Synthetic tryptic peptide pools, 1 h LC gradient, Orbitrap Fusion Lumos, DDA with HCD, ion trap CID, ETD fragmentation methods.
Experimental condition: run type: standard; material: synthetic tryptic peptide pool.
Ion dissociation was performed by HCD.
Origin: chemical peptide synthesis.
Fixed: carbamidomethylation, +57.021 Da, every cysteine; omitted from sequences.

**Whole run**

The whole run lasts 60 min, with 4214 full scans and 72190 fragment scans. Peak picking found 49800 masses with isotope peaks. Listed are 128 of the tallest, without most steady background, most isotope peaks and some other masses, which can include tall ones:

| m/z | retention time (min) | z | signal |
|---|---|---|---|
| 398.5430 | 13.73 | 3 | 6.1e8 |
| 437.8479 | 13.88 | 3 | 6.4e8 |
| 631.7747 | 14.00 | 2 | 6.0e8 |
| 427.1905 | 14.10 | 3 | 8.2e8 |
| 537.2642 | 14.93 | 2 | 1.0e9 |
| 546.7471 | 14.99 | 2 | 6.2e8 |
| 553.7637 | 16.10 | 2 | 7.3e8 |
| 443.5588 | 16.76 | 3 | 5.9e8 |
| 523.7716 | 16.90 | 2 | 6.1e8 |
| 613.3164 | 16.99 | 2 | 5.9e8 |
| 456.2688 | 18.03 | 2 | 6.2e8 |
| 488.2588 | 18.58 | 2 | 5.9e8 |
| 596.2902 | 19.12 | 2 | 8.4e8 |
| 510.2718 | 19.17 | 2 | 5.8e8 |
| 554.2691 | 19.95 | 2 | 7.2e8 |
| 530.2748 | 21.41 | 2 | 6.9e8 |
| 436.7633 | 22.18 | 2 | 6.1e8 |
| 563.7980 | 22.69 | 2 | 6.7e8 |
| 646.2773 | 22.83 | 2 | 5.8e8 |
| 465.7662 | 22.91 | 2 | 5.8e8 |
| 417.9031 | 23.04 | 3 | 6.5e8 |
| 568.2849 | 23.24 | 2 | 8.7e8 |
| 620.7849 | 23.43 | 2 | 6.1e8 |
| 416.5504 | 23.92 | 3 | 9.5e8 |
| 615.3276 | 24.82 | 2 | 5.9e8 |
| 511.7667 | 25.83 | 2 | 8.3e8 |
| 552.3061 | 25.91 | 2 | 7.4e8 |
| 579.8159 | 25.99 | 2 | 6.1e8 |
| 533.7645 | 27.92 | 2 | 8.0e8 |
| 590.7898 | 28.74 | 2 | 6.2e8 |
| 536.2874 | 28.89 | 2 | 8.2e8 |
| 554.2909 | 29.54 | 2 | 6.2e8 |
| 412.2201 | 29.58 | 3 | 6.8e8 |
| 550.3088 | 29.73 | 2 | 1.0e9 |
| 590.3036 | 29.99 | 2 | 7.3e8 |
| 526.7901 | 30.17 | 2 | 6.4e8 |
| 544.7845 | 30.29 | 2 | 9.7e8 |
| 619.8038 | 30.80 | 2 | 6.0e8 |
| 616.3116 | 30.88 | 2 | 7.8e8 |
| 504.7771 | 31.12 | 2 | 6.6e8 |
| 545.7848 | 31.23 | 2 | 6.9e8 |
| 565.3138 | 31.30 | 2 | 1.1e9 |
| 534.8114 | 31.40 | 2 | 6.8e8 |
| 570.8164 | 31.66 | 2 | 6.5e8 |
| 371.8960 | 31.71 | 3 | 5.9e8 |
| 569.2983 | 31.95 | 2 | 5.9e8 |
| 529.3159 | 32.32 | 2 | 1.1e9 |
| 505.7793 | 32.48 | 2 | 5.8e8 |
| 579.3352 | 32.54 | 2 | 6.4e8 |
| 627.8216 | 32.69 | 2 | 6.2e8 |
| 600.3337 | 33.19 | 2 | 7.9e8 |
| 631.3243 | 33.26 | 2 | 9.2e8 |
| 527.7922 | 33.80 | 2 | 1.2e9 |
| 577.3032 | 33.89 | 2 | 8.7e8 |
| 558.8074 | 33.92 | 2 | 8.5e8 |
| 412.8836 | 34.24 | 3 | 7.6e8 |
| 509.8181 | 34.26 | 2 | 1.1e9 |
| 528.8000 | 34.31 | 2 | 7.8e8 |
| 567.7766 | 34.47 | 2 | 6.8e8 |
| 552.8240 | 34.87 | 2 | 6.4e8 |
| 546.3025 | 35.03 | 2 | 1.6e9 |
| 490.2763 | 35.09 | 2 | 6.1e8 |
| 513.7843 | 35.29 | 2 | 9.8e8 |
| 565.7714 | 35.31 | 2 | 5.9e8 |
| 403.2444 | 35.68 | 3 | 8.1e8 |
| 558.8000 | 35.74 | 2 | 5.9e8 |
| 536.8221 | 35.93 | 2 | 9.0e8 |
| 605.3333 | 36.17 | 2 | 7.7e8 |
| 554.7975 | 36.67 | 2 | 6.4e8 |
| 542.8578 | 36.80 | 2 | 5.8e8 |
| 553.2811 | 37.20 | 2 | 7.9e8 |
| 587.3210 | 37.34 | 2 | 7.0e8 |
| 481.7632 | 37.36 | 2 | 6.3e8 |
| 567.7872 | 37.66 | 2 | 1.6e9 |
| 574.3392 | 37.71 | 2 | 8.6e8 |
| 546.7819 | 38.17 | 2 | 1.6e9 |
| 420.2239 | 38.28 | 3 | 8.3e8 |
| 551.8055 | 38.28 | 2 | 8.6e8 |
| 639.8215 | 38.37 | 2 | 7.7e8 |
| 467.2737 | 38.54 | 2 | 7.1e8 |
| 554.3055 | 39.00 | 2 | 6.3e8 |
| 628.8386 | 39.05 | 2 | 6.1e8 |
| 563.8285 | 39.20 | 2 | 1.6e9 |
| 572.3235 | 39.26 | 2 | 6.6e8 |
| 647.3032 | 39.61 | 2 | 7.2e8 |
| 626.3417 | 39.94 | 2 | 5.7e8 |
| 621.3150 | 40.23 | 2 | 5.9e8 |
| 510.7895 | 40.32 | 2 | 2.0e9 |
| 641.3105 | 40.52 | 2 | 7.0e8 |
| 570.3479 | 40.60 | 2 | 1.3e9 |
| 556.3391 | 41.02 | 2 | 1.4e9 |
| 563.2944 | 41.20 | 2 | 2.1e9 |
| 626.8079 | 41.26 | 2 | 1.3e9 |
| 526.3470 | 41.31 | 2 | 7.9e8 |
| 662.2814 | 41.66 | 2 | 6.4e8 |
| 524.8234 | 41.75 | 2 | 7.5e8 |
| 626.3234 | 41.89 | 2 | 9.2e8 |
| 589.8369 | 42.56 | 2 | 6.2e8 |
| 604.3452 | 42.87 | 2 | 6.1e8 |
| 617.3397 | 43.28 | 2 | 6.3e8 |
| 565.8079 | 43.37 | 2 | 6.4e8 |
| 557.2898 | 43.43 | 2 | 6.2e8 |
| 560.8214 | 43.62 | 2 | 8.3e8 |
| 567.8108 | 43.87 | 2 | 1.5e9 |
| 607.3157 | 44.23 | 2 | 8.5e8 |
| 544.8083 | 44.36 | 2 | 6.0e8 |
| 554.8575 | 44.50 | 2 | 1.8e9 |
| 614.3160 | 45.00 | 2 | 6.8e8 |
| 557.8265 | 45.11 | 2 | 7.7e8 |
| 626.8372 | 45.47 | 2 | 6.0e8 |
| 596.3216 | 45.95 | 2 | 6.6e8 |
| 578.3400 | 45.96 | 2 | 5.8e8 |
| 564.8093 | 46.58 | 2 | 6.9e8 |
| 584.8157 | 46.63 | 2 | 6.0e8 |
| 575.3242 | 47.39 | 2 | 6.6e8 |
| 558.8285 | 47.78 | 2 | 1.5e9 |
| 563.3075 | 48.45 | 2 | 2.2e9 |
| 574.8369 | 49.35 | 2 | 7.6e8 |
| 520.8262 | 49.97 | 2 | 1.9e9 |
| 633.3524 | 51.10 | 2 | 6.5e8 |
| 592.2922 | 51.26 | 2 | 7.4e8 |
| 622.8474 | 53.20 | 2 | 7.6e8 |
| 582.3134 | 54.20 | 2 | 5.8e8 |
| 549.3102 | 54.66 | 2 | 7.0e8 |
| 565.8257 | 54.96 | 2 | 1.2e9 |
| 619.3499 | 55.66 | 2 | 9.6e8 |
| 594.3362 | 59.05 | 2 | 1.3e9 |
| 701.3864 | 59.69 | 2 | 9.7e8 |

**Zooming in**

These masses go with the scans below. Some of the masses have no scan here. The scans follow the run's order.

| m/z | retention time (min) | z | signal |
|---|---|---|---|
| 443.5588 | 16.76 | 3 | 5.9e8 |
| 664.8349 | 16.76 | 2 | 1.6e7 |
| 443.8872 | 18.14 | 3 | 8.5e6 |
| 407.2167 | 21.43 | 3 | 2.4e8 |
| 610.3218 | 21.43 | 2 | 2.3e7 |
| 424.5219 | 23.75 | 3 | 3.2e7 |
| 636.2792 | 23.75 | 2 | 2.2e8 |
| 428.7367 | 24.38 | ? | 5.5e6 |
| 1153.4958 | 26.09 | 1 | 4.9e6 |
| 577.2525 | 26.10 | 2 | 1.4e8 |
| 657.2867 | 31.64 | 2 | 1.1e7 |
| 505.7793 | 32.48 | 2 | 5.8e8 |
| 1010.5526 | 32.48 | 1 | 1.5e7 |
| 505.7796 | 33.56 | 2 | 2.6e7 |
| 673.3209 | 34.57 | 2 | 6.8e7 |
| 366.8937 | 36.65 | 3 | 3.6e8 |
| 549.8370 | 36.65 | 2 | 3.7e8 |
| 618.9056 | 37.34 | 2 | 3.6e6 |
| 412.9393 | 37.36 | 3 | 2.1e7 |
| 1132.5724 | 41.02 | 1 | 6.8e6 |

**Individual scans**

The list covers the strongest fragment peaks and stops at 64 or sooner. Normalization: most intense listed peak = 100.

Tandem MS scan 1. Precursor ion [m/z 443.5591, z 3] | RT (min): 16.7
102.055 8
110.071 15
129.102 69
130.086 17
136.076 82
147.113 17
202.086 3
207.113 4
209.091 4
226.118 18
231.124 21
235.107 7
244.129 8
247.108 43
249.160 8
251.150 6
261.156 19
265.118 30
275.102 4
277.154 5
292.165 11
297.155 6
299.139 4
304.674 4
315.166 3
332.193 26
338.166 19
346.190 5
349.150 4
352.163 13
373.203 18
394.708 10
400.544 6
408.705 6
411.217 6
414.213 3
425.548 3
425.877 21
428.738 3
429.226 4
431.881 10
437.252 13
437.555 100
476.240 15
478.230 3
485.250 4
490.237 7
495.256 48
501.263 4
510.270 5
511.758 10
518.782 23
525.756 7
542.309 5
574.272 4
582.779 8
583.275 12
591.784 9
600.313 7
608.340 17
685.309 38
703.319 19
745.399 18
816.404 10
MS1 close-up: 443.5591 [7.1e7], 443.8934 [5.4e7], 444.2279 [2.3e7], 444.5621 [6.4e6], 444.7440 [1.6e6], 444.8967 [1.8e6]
Annotated peaks:
102.055: a1
110.071: imm(H)
129.102: y1-H2O
130.086: y1-NH3
136.076: imm(Y)
147.113: y1
207.113: YA-CO internal
235.107: YA internal
244.129: y2-NH3
249.160: LY-CO internal
251.150: HL internal
261.156: y2
265.118: a2
275.102: b2-H2O
277.154: LY internal
292.165: YK internal
304.674: y5^2
315.166: y3-NH3
332.193: y3
346.190: y8^3
349.150: YAN internal
352.163: b5-H2O^2
373.203: y6^2
400.544: y9^3
408.705: b6-H2O^2
414.213: HLY internal
428.738: y7-NH3^2
429.226: YKH internal
437.252: y7^2
437.555: parent-H2O^3
478.230: y4-NH3
485.250: HLYA internal
490.237: b7-H2O^2
495.256: y4
510.270: y8-NH3^2
518.782: y8^2
525.756: b8-H2O^2
542.309: YKHL internal
582.779: b9-H2O^2
583.275: b9-NH3^2
591.784: b9^2
600.313: y9^2
608.340: y5
703.319: b5-H2O
745.399: y6
816.404: b6-H2O
Possible identities:
* EYYKHLYANK (confident, 99%)

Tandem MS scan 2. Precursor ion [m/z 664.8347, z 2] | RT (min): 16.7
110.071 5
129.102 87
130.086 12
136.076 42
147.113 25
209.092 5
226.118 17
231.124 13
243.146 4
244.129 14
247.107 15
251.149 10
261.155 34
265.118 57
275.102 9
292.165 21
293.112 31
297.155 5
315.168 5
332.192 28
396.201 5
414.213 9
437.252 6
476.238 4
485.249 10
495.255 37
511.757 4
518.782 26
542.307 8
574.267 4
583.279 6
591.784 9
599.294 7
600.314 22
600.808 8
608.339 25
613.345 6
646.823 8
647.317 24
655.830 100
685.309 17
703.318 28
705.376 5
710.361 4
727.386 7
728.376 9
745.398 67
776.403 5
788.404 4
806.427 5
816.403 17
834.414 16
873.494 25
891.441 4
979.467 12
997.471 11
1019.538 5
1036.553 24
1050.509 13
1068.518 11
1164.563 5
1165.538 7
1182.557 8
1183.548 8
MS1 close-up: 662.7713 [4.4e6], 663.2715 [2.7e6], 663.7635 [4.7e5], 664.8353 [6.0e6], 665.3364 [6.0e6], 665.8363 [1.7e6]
The same neutral mass as scan 1, at another charge and at about the same time. Shared peaks include scan 1's y2, y3, y4, y5, y6, y7^2, y8^2 and y9^2.
Annotated peaks:
110.071: imm(H)
129.102: y1-H2O
130.086: y1-NH3
136.076: imm(Y)
147.113: y1
243.146: y2-H2O
244.129: y2-NH3
251.149: HL internal
261.155: y2
265.118: a2
275.102: b2-H2O
292.165: YK internal
293.112: b2
315.168: y3-NH3
332.192: y3
414.213: HLY internal
437.252: y7^2
485.249: HLYA internal
495.255: y4
518.782: y8^2
542.307: YKHL internal
591.784: b9^2
600.314: y9^2
600.808: y9^2 13C
608.339: y5
655.830: parent-H2O^2
703.318: b5-H2O
728.376: y6-NH3
745.398: y6
806.427: a6
816.403: b6-H2O
834.414: b6
873.494: y7
979.467: b7-H2O
997.471: b7
1019.538: y8-NH3
1036.553: y8
1050.509: b8-H2O
1068.518: b8
1165.538: b9-NH3
1182.557: b9
1183.548: b9 13C
Possible identities:
* EYYKHLYANK (confident, 99%)

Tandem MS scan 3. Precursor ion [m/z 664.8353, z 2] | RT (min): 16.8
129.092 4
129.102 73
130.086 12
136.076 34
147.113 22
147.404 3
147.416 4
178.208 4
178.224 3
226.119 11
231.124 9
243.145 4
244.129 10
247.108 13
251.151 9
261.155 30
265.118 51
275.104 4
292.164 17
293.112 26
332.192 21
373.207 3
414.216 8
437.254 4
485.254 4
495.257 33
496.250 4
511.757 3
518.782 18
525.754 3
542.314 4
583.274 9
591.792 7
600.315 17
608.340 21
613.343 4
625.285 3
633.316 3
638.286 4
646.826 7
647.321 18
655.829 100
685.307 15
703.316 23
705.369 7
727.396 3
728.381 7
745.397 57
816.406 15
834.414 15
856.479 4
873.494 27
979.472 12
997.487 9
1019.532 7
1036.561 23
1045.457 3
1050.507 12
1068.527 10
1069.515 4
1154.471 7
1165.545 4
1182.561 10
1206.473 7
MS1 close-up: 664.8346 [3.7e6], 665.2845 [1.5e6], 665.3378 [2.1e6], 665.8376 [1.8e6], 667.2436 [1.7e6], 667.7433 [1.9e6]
Same neutral mass as scan 1, in a different charge state and at about the same time. Shared peaks include scan 1's y3, y4, y5, y6, y6^2, y7^2, y8^2 and y9^2.
Annotated peaks:
129.102: y1-H2O
130.086: y1-NH3
136.076: imm(Y)
147.113: y1
243.145: y2-H2O
244.129: y2-NH3
251.151: HL internal
261.155: y2
265.118: a2
275.104: b2-H2O
292.164: YK internal
293.112: b2
332.192: y3
373.207: y6^2
414.216: HLY internal
437.254: y7^2
485.254: HLYA internal
495.257: y4
518.782: y8^2
525.754: b8-H2O^2
542.314: YKHL internal
583.274: b9-NH3^2
591.792: b9^2
600.315: y9^2
608.340: y5
655.829: parent-H2O^2
703.316: b5-H2O
728.381: y6-NH3
745.397: y6
816.406: b6-H2O
834.414: b6
856.479: y7-NH3
873.494: y7
979.472: b7-H2O
997.487: b7
1019.532: y8-NH3
1036.561: y8
1050.507: b8-H2O
1068.527: b8
1069.515: b8 13C
1165.545: b9-NH3
1182.561: b9
Possible identities:
* EYYKHLYANK (confident, 99%)

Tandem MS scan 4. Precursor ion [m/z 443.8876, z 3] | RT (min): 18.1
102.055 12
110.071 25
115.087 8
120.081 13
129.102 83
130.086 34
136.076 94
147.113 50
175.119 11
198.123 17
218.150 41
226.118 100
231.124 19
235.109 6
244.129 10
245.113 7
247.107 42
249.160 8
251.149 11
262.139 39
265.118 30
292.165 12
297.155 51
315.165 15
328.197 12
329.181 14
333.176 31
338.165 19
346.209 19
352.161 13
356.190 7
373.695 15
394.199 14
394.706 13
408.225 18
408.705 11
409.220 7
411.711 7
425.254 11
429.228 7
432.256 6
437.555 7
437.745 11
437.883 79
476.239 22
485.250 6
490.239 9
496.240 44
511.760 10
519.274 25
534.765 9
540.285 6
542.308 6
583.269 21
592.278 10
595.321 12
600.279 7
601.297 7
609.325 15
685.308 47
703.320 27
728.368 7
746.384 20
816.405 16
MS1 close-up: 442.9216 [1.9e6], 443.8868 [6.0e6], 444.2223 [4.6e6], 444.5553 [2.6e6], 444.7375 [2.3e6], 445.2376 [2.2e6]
Compared with scan 3, the neutral mass is about 0.98 Da heavier. Shared peaks include scan 3's y1. Shifted by that mass, divided by the ion's charge: that scan's b9^2 to 592.278, y2 to 262.139, y3 to 333.176, y4 to 496.240, y5 to 609.325.
Annotated peaks:
102.055: a1
110.071: imm(H)
129.102: y1-H2O
130.086: y1-NH3
136.076: imm(Y)
147.113: y1
235.109: YA internal
244.129: y2-H2O
245.113: y2-NH3
251.149: HL internal
262.139: y2
265.118: a2
292.165: y7^3
315.165: y3-H2O
333.176: y3
352.161: b5-H2O^2
373.695: y6^2
408.705: b6-H2O^2
429.228: y7-NH3^2
437.745: y7^2
437.883: parent-H2O^3
485.250: HLYA internal
490.239: b7-H2O^2
496.240: y4
519.274: y8^2
534.765: b8^2
542.308: YKHL internal
583.269: b9-H2O^2
592.278: b9^2
609.325: y5
703.320: b5-H2O
746.384: y6
816.405: b6-H2O
Possible identities:
* EYYKHLYAN(+0.98)K (confident, 99%)

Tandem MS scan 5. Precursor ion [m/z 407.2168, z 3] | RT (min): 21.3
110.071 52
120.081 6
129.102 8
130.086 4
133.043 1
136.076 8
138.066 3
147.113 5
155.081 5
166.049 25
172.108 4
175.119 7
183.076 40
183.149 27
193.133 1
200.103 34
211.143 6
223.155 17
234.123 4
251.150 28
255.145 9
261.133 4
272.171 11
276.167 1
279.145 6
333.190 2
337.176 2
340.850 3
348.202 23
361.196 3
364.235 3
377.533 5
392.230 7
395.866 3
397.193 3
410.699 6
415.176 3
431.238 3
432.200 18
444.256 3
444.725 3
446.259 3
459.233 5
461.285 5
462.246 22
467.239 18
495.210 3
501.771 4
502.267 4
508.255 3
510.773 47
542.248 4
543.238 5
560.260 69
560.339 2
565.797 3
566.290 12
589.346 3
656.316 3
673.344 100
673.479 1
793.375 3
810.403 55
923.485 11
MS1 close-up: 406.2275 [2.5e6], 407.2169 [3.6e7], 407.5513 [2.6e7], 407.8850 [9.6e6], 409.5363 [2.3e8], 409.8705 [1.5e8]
Annotated peaks:
110.071: imm(H)
133.043: imm(C(cam))
172.108: a2
175.119: y1
183.076: b2-NH3
183.149: PL-CO internal
200.103: b2
211.143: PL internal
223.155: LH-CO internal
251.150: LH internal
255.145: y2-NH3
272.171: y2
279.145: b3-H2O
337.176: y5^2
340.850: y8^3
348.202: PLH internal
364.235: LHL internal
392.230: b4-H2O
397.193: y6-NH3^2
415.176: y3-NH3
432.200: y3
461.285: PLHL internal
462.246: y7^2
510.773: y8^2
542.248: y4-H2O
543.238: y4-NH3
560.260: y4
566.290: y9-NH3^2
589.346: PLHLQ internal
656.316: y5-NH3
673.344: y5
793.375: y6-NH3
810.403: y6
923.485: y7
Possible identities:
* AQPLHLQCPR (confident, 99%)

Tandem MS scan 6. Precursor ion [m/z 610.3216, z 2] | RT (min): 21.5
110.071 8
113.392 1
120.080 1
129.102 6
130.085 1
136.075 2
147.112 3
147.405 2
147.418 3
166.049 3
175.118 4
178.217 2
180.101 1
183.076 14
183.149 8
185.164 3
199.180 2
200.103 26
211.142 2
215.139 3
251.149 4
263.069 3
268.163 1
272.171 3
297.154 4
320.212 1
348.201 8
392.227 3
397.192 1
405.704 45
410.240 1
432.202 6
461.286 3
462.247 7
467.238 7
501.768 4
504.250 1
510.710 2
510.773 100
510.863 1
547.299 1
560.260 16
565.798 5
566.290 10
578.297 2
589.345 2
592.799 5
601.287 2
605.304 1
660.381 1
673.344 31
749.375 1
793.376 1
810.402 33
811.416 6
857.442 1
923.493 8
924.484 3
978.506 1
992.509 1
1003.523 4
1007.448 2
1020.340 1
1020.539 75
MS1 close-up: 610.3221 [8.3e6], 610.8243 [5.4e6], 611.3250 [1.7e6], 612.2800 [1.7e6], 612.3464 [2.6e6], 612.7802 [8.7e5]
Same neutral mass as scan 5, in a different charge state and at about the same time. The peaks in common include that scan's y2, y3, y4, y5, y6, y7, y7^2 and y8^2.
Annotated peaks:
110.071: imm(H)
175.118: y1
183.076: b2-NH3
183.149: PL-CO internal
200.103: b2
211.142: PL internal
251.149: LH internal
272.171: y2
297.154: b3
348.201: PLH internal
392.227: b4-H2O
397.192: y6-NH3^2
405.704: y6^2
410.240: b4
432.202: y3
461.286: PLHL internal
462.247: y7^2
510.773: y8^2
547.299: b5
560.260: y4
566.290: y9-NH3^2
589.345: PLHLQ internal
660.381: b6
673.344: y5
749.375: PLHLQC internal
793.376: y6-NH3
810.402: y6
811.416: y6 13C
923.493: y7
924.484: y7 13C
1020.539: y8
Possible identities:
* AQPLHLQCPR (confident, 99%)

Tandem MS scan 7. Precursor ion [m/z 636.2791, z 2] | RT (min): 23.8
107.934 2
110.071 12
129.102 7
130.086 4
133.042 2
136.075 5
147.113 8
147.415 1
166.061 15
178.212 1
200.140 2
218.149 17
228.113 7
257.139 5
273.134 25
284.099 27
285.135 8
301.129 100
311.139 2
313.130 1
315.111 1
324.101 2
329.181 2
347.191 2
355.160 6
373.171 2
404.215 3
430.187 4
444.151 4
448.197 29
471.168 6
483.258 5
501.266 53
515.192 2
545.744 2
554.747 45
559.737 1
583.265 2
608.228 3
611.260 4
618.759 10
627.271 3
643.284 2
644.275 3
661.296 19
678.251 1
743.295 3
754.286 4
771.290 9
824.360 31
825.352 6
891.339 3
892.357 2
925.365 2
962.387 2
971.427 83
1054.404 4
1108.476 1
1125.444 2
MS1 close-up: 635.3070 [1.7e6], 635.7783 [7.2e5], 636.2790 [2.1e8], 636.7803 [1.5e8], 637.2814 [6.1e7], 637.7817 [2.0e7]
Annotated peaks:
110.071: imm(H)
129.102: y1-H2O
130.086: y1-NH3
133.042: imm(C(cam))
136.075: imm(Y)
147.113: y1
200.140: y2-H2O
218.149: y2
257.139: HF-CO internal
273.134: a2
285.135: HF internal
301.129: b2
311.139: FY internal
315.111: CPG internal
324.101: YC internal
329.181: y3-H2O
347.191: y3
355.160: PGEA internal
404.215: y4
430.187: b3-H2O
444.151: CPGE internal
448.197: b3
471.168: FYC internal
483.258: y5-H2O
501.266: y5
545.744: y9-H2O^2
554.747: y9^2
583.265: a4
608.228: HFYC internal
611.260: b4
627.271: parent-H2O^2
643.284: y6-H2O
644.275: y6-NH3
661.296: y6
743.295: a5
771.290: b5
824.360: y7
825.352: y7 13C
925.365: b7
971.427: y8
1054.404: b8
1108.476: y9
1125.444: b9
Possible identities:
* YHFYCPGEAK (confident, 99%)

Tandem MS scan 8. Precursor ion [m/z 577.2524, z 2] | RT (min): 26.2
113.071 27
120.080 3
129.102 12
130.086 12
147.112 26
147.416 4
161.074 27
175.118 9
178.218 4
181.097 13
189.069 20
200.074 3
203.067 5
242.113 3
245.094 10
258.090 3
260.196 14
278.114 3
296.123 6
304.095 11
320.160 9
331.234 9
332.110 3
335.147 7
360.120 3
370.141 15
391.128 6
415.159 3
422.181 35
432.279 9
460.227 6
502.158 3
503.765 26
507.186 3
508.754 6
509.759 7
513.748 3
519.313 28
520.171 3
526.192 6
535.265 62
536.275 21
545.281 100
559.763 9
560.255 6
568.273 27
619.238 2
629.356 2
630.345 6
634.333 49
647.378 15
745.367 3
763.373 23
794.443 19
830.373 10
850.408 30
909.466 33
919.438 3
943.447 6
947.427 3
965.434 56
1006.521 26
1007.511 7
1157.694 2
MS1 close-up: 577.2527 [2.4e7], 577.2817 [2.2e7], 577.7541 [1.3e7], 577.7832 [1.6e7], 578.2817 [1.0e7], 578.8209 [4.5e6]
Annotated peaks:
161.074: a2
175.118: y1
189.069: b2
304.095: b3
332.110: DSE internal
335.147: y2
391.128: b4
422.181: y3
460.227: VLSC internal
502.158: b5-H2O
520.171: b5
535.265: y4
536.275: y4 13C
619.238: b6
634.333: y5
745.367: y6-H2O
763.373: y6
850.408: y7
947.427: y8-H2O
965.434: y8
Possible identities:
* GMDSEVLSCR (confident, 99%)
Likely interfering peptide: M(+15.99)PDFQSTALK, 2+, precursor 577.28. Ions: y1 147.112, b2 245.094, y2 260.196, y3 331.234, b3 360.120, y4 432.279, b4 507.186, y5 519.313, y6 647.378, y7 794.443, y8 909.466, y9 1006.521

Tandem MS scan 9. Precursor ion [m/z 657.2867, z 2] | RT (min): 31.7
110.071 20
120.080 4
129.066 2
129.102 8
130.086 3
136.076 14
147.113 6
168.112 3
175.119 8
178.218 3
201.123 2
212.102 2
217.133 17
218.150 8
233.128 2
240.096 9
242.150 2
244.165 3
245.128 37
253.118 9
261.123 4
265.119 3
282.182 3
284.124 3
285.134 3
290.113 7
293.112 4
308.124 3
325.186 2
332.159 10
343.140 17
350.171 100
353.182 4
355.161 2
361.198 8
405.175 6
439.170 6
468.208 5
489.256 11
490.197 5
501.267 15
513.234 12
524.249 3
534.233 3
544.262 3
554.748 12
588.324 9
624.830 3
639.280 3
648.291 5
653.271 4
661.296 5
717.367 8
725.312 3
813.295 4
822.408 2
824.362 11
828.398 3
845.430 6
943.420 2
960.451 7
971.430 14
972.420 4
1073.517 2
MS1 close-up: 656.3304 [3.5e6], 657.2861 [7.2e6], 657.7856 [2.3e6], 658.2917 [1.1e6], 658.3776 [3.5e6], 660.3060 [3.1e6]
Relative to scan 7, the neutral mass is about 42.02 Da heavier. Shared peaks include scan 7's y1, y2, y5, y6, y7, y8 and y9^2. Moved by the same mass: scan 7's b2 to 343.140, b4 to 653.271, b5 to 813.295.
Annotated peaks:
110.071: imm(H)
120.080: imm(F)
129.102: y1-H2O
130.086: y1-NH3
136.076: imm(Y)
147.113: y1
201.123: y2-NH3
218.150: y2
284.124: PGE internal
343.140: b2
355.161: PGEA internal
501.267: y5
554.748: y9^2
653.271: b4
661.296: y6
813.295: b5
824.362: y7
971.430: y8
972.420: y8 13C
Possible identities:
* (+42.01)-YHFYCPGEAK (fairly confident, 85%)
* none of these (doubtful, 15%)

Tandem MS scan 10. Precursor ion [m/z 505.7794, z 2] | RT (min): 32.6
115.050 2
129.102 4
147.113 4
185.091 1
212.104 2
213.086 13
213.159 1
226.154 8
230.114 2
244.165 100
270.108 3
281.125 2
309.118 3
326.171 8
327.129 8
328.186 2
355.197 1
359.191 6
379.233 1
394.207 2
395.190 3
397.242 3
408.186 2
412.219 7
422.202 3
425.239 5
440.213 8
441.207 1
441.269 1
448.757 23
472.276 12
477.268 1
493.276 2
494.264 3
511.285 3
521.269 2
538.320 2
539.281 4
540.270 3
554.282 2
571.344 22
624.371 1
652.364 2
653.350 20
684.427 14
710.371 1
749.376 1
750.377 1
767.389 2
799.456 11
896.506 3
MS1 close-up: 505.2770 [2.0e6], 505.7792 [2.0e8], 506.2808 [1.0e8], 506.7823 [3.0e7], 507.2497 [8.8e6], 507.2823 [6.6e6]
Annotated peaks:
115.050: b2
129.102: y1-H2O
147.113: y1
185.091: PD-CO internal
212.104: b3
213.086: PD internal
213.159: LV internal
226.154: y2-H2O
244.165: y2
270.108: GPD internal
309.118: b4-H2O
326.171: PDL internal
327.129: b4
328.186: DLV internal
359.191: y3
412.219: a5
422.202: b5-H2O
425.239: PDLV internal
440.213: b5
441.269: DLVL internal
448.757: y8^2
472.276: y4
477.268: y9^2
511.285: a6
521.269: b6-H2O
538.320: PDLVL internal
539.281: b6
571.344: y5
624.371: a7
652.364: b7
653.350: PDLVLD internal
684.427: y6
749.376: b8-H2O
767.389: b8
799.456: y7
896.506: y8
Possible identities:
* GGPDLVLDPK (confident, 99%)

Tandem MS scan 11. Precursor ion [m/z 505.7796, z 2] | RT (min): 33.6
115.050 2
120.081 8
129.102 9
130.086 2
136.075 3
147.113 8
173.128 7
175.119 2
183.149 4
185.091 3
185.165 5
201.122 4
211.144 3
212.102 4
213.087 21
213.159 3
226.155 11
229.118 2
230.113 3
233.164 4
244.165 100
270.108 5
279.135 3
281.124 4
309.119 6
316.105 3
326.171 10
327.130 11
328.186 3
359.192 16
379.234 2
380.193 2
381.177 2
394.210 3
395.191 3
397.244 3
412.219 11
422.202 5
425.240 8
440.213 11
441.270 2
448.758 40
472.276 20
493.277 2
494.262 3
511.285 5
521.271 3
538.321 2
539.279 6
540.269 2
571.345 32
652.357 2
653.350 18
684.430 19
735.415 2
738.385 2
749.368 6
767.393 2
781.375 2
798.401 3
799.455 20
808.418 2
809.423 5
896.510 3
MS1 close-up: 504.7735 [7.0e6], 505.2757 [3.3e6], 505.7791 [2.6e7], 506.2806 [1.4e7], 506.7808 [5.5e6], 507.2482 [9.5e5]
The same precursor as scan 10. The peaks in common include that scan's y2, y3, y4, y5, y6, y7, y8 and y8^2.
Annotated peaks:
115.050: b2
129.102: y1-H2O
130.086: y1-NH3
147.113: y1
185.091: PD-CO internal
185.165: LV-CO internal
201.122: DL-CO internal
212.102: b3
213.087: PD internal
213.159: LV internal
226.155: y2-H2O
229.118: DL internal
244.165: y2
270.108: GPD internal
309.119: b4-H2O
326.171: PDL internal
327.130: b4
328.186: DLV internal
359.192: y3
412.219: a5
422.202: b5-H2O
425.240: PDLV internal
440.213: b5
441.270: DLVL internal
448.758: y8^2
472.276: y4
511.285: a6
521.271: b6-H2O
538.321: PDLVL internal
539.279: b6
571.345: y5
653.350: PDLVLD internal
684.430: y6
767.393: b8
799.455: y7
896.510: y8
Possible identities:
* GGPDLVLDPK (confident, 99%)

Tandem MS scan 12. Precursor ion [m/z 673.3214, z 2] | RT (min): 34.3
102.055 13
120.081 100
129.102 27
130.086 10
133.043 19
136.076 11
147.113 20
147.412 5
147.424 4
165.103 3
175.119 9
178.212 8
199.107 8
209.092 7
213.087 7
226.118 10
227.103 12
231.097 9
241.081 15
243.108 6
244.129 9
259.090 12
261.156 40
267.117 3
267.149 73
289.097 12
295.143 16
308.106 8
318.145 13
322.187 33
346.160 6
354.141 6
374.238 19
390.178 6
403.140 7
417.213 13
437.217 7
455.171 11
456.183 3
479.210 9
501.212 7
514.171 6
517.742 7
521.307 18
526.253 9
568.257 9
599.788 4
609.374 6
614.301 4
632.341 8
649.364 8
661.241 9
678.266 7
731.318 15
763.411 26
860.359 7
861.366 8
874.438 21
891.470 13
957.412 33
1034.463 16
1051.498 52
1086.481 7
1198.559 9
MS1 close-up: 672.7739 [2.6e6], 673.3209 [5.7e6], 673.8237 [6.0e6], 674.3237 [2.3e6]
Annotated peaks:
120.081: imm(F)
129.102: y1-H2O
130.086: y1-NH3
133.043: imm(C(cam))
147.113: y1
243.108: QN internal
244.129: y2-NH3
261.156: y2
267.149: a2
289.097: CQ internal
295.143: b2
308.106: FC internal
374.238: y3
390.178: NQF internal
403.140: CQN internal
455.171: b3
517.742: y8-NH3^2
521.307: y4
526.253: y8^2
599.788: y9^2
632.341: y5-NH3
649.364: y5
763.411: y6
874.438: y7-NH3
891.470: y7
1034.463: y8-NH3
1051.498: y8
1198.559: y9
Possible identities:
* FFCQNQFLNK (confident, 99%)
Likely interfering peptide: EEEPEYMDFR, 2+, precursor 672.77. Ions: y1 175.119, b2 259.090, y2 322.187, y3 437.217, y4 568.257, y5 731.318, y6 860.359, y7 957.412

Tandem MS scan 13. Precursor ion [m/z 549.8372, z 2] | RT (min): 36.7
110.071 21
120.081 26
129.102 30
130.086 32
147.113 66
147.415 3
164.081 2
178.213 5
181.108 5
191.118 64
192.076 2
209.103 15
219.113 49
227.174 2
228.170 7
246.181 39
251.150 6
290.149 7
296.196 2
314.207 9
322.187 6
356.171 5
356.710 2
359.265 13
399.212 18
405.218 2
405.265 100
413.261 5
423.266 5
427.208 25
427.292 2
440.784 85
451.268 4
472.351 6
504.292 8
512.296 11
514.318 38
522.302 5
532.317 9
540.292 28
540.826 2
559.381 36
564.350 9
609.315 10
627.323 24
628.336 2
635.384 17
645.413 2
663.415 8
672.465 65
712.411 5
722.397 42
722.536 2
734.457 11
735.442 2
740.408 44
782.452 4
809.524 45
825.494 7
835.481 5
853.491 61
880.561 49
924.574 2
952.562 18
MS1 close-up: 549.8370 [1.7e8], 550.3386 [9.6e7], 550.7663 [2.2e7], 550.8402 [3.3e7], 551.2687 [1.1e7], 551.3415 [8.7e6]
Annotated peaks:
110.071: imm(H)
120.081: imm(F)
129.102: y1-H2O
130.086: y1-NH3
147.113: y1
181.108: AH-CO internal
191.118: a2
209.103: AH internal
219.113: b2
227.174: IL internal
228.170: y2-H2O
246.181: y2
251.150: HL internal
290.149: b3
296.196: LSI-H2O internal
314.207: LSI internal
322.187: AHL internal
356.171: FAH internal
359.265: y3
399.212: a4
405.265: y7^2
427.208: b4
427.292: LSIL internal
440.784: y8^2
451.268: HLSI internal
472.351: y4
512.296: a5
514.318: y9^2
540.292: b5
540.826: parent-H2O^2
559.381: y5
609.315: b6-H2O
627.323: b6
628.336: b6 13C
672.465: y6
712.411: a7
722.397: b7-H2O
740.408: b7
809.524: y7
825.494: a8
835.481: b8-H2O
853.491: b8
880.561: y8
924.574: a9
952.562: b9
Possible identities:
* AFAHLSILVK (confident, 99%)

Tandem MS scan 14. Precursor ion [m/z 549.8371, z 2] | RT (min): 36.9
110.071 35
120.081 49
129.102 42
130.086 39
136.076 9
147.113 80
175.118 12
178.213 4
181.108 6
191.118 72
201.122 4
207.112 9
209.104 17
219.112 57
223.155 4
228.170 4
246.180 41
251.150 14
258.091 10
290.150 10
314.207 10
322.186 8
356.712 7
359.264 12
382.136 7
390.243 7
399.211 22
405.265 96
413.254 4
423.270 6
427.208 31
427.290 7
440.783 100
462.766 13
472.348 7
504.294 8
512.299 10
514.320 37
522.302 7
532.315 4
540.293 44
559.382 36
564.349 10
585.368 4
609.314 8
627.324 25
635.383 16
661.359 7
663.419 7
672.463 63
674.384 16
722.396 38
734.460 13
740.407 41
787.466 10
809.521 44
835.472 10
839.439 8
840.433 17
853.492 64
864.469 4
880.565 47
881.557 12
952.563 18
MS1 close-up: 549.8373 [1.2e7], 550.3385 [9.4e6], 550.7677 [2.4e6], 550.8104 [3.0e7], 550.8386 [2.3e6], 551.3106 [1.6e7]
Same precursor as scan 13 and at about the same time. The peaks in common include scan 13's y4, y5, y6, y7, y7^2, y8, y8^2 and y9^2.
Annotated peaks:
110.071: imm(H)
120.081: imm(F)
129.102: y1-H2O
130.086: y1-NH3
147.113: y1
181.108: AH-CO internal
191.118: a2
201.122: LS internal
209.104: AH internal
219.112: b2
223.155: HL-CO internal
228.170: y2-H2O
246.180: y2
251.150: HL internal
290.150: b3
314.207: LSI internal
322.186: AHL internal
359.264: y3
399.211: a4
405.265: y7^2
427.208: b4
427.290: LSIL internal
440.783: y8^2
472.348: y4
512.299: a5
514.320: y9^2
540.293: b5
559.382: y5
609.314: b6-H2O
627.324: b6
672.463: y6
722.396: b7-H2O
740.407: b7
809.521: y7
853.492: b8
880.565: y8
881.557: y8 13C
952.563: b9
Possible identities:
* AFAHLSILVK (confident, 99%)

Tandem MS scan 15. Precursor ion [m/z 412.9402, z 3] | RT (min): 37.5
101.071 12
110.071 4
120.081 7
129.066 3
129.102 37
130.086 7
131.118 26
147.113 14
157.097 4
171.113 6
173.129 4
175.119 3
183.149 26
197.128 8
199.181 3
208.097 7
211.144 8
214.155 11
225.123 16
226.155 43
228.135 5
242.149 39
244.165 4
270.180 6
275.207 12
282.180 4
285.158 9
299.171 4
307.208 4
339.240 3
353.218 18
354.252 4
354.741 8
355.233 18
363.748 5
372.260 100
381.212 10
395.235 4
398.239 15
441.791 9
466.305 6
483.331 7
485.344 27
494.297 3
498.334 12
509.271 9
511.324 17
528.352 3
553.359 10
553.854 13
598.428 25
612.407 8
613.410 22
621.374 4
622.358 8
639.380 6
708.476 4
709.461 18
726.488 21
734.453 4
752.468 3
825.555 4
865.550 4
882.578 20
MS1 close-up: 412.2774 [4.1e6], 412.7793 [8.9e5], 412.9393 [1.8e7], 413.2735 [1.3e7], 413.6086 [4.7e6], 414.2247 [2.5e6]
Annotated peaks:
101.071: imm(Q)
129.102: y1-H2O
130.086: y1-NH3
147.113: y1
157.097: GV internal
171.113: LG internal
183.149: LP-CO internal
211.144: LP internal
214.155: a2
225.123: b2-NH3
226.155: PK internal
228.135: VQ internal
242.149: b2
270.180: LGV internal
275.207: y2
285.158: GVQ internal
299.171: QLG internal
339.240: LPK internal
354.252: y3-H2O
355.233: b3
363.748: y6^2
372.260: y3
398.239: QLGV internal
441.791: y8^2
483.331: a5
485.344: y4
494.297: b5-NH3
498.334: y9^2
511.324: b5
553.854: y10-NH3^2
598.428: y5
621.374: b6-H2O
622.358: b6-NH3
639.380: b6
709.461: y6-NH3
726.488: y6
734.453: b7-H2O
752.468: b7
825.555: y7
865.550: b8
882.578: y8
Possible identities:
* LQLGVQLLPKK (confident, 99%)

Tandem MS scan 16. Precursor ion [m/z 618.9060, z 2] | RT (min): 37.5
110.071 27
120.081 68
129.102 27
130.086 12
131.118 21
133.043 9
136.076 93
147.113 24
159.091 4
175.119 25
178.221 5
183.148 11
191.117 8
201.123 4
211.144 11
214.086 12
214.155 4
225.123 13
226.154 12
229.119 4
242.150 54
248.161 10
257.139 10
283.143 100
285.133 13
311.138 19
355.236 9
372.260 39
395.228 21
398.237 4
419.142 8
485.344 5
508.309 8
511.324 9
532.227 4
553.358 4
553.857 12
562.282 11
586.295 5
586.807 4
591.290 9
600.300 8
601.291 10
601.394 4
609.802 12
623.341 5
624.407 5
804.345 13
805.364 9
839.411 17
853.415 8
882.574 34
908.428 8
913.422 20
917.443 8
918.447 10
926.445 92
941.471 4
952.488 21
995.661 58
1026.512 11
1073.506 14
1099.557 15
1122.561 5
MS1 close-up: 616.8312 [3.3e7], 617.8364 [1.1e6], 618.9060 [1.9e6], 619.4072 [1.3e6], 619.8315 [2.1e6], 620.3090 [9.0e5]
The same neutral mass as scan 15, at another charge and at about the same time. The peaks in common include that scan's b2, b3, b5, y1, y3, y4 and y8.
Annotated peaks:
129.102: y1-H2O
130.086: y1-NH3
147.113: y1
214.155: a2
225.123: b2-NH3
242.150: b2
355.236: b3
372.260: y3
395.228: b4-NH3
398.237: QLGV internal
485.344: y4
511.324: b5
882.574: y8
995.661: y9
Possible identities:
* LQLGVQLLPKK (confident, 99%)

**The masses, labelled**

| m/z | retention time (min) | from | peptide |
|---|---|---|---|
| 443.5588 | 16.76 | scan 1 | EYYKHLYANK |
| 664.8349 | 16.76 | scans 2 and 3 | EYYKHLYANK |
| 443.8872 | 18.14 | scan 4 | EYYKHLYAN(+0.98)K |
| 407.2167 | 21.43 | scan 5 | AQPLHLQCPR |
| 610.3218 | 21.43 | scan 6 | AQPLHLQCPR |
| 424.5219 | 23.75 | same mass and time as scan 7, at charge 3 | YHFYCPGEAK |
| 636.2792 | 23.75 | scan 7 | YHFYCPGEAK |
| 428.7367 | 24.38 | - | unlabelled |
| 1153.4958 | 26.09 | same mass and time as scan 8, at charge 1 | GMDSEVLSCR |
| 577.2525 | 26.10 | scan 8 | GMDSEVLSCR |
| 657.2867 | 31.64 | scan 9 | (+42.01)-YHFYCPGEAK |
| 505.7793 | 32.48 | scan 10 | GGPDLVLDPK |
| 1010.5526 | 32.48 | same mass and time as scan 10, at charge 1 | GGPDLVLDPK |
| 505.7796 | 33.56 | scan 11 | GGPDLVLDPK |
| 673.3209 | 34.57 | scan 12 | FFCQNQFLNK |
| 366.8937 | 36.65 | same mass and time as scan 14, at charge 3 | AFAHLSILVK |
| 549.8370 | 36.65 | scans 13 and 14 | AFAHLSILVK |
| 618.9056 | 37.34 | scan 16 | LQLGVQLLPKK |
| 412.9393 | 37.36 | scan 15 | LQLGVQLLPKK |
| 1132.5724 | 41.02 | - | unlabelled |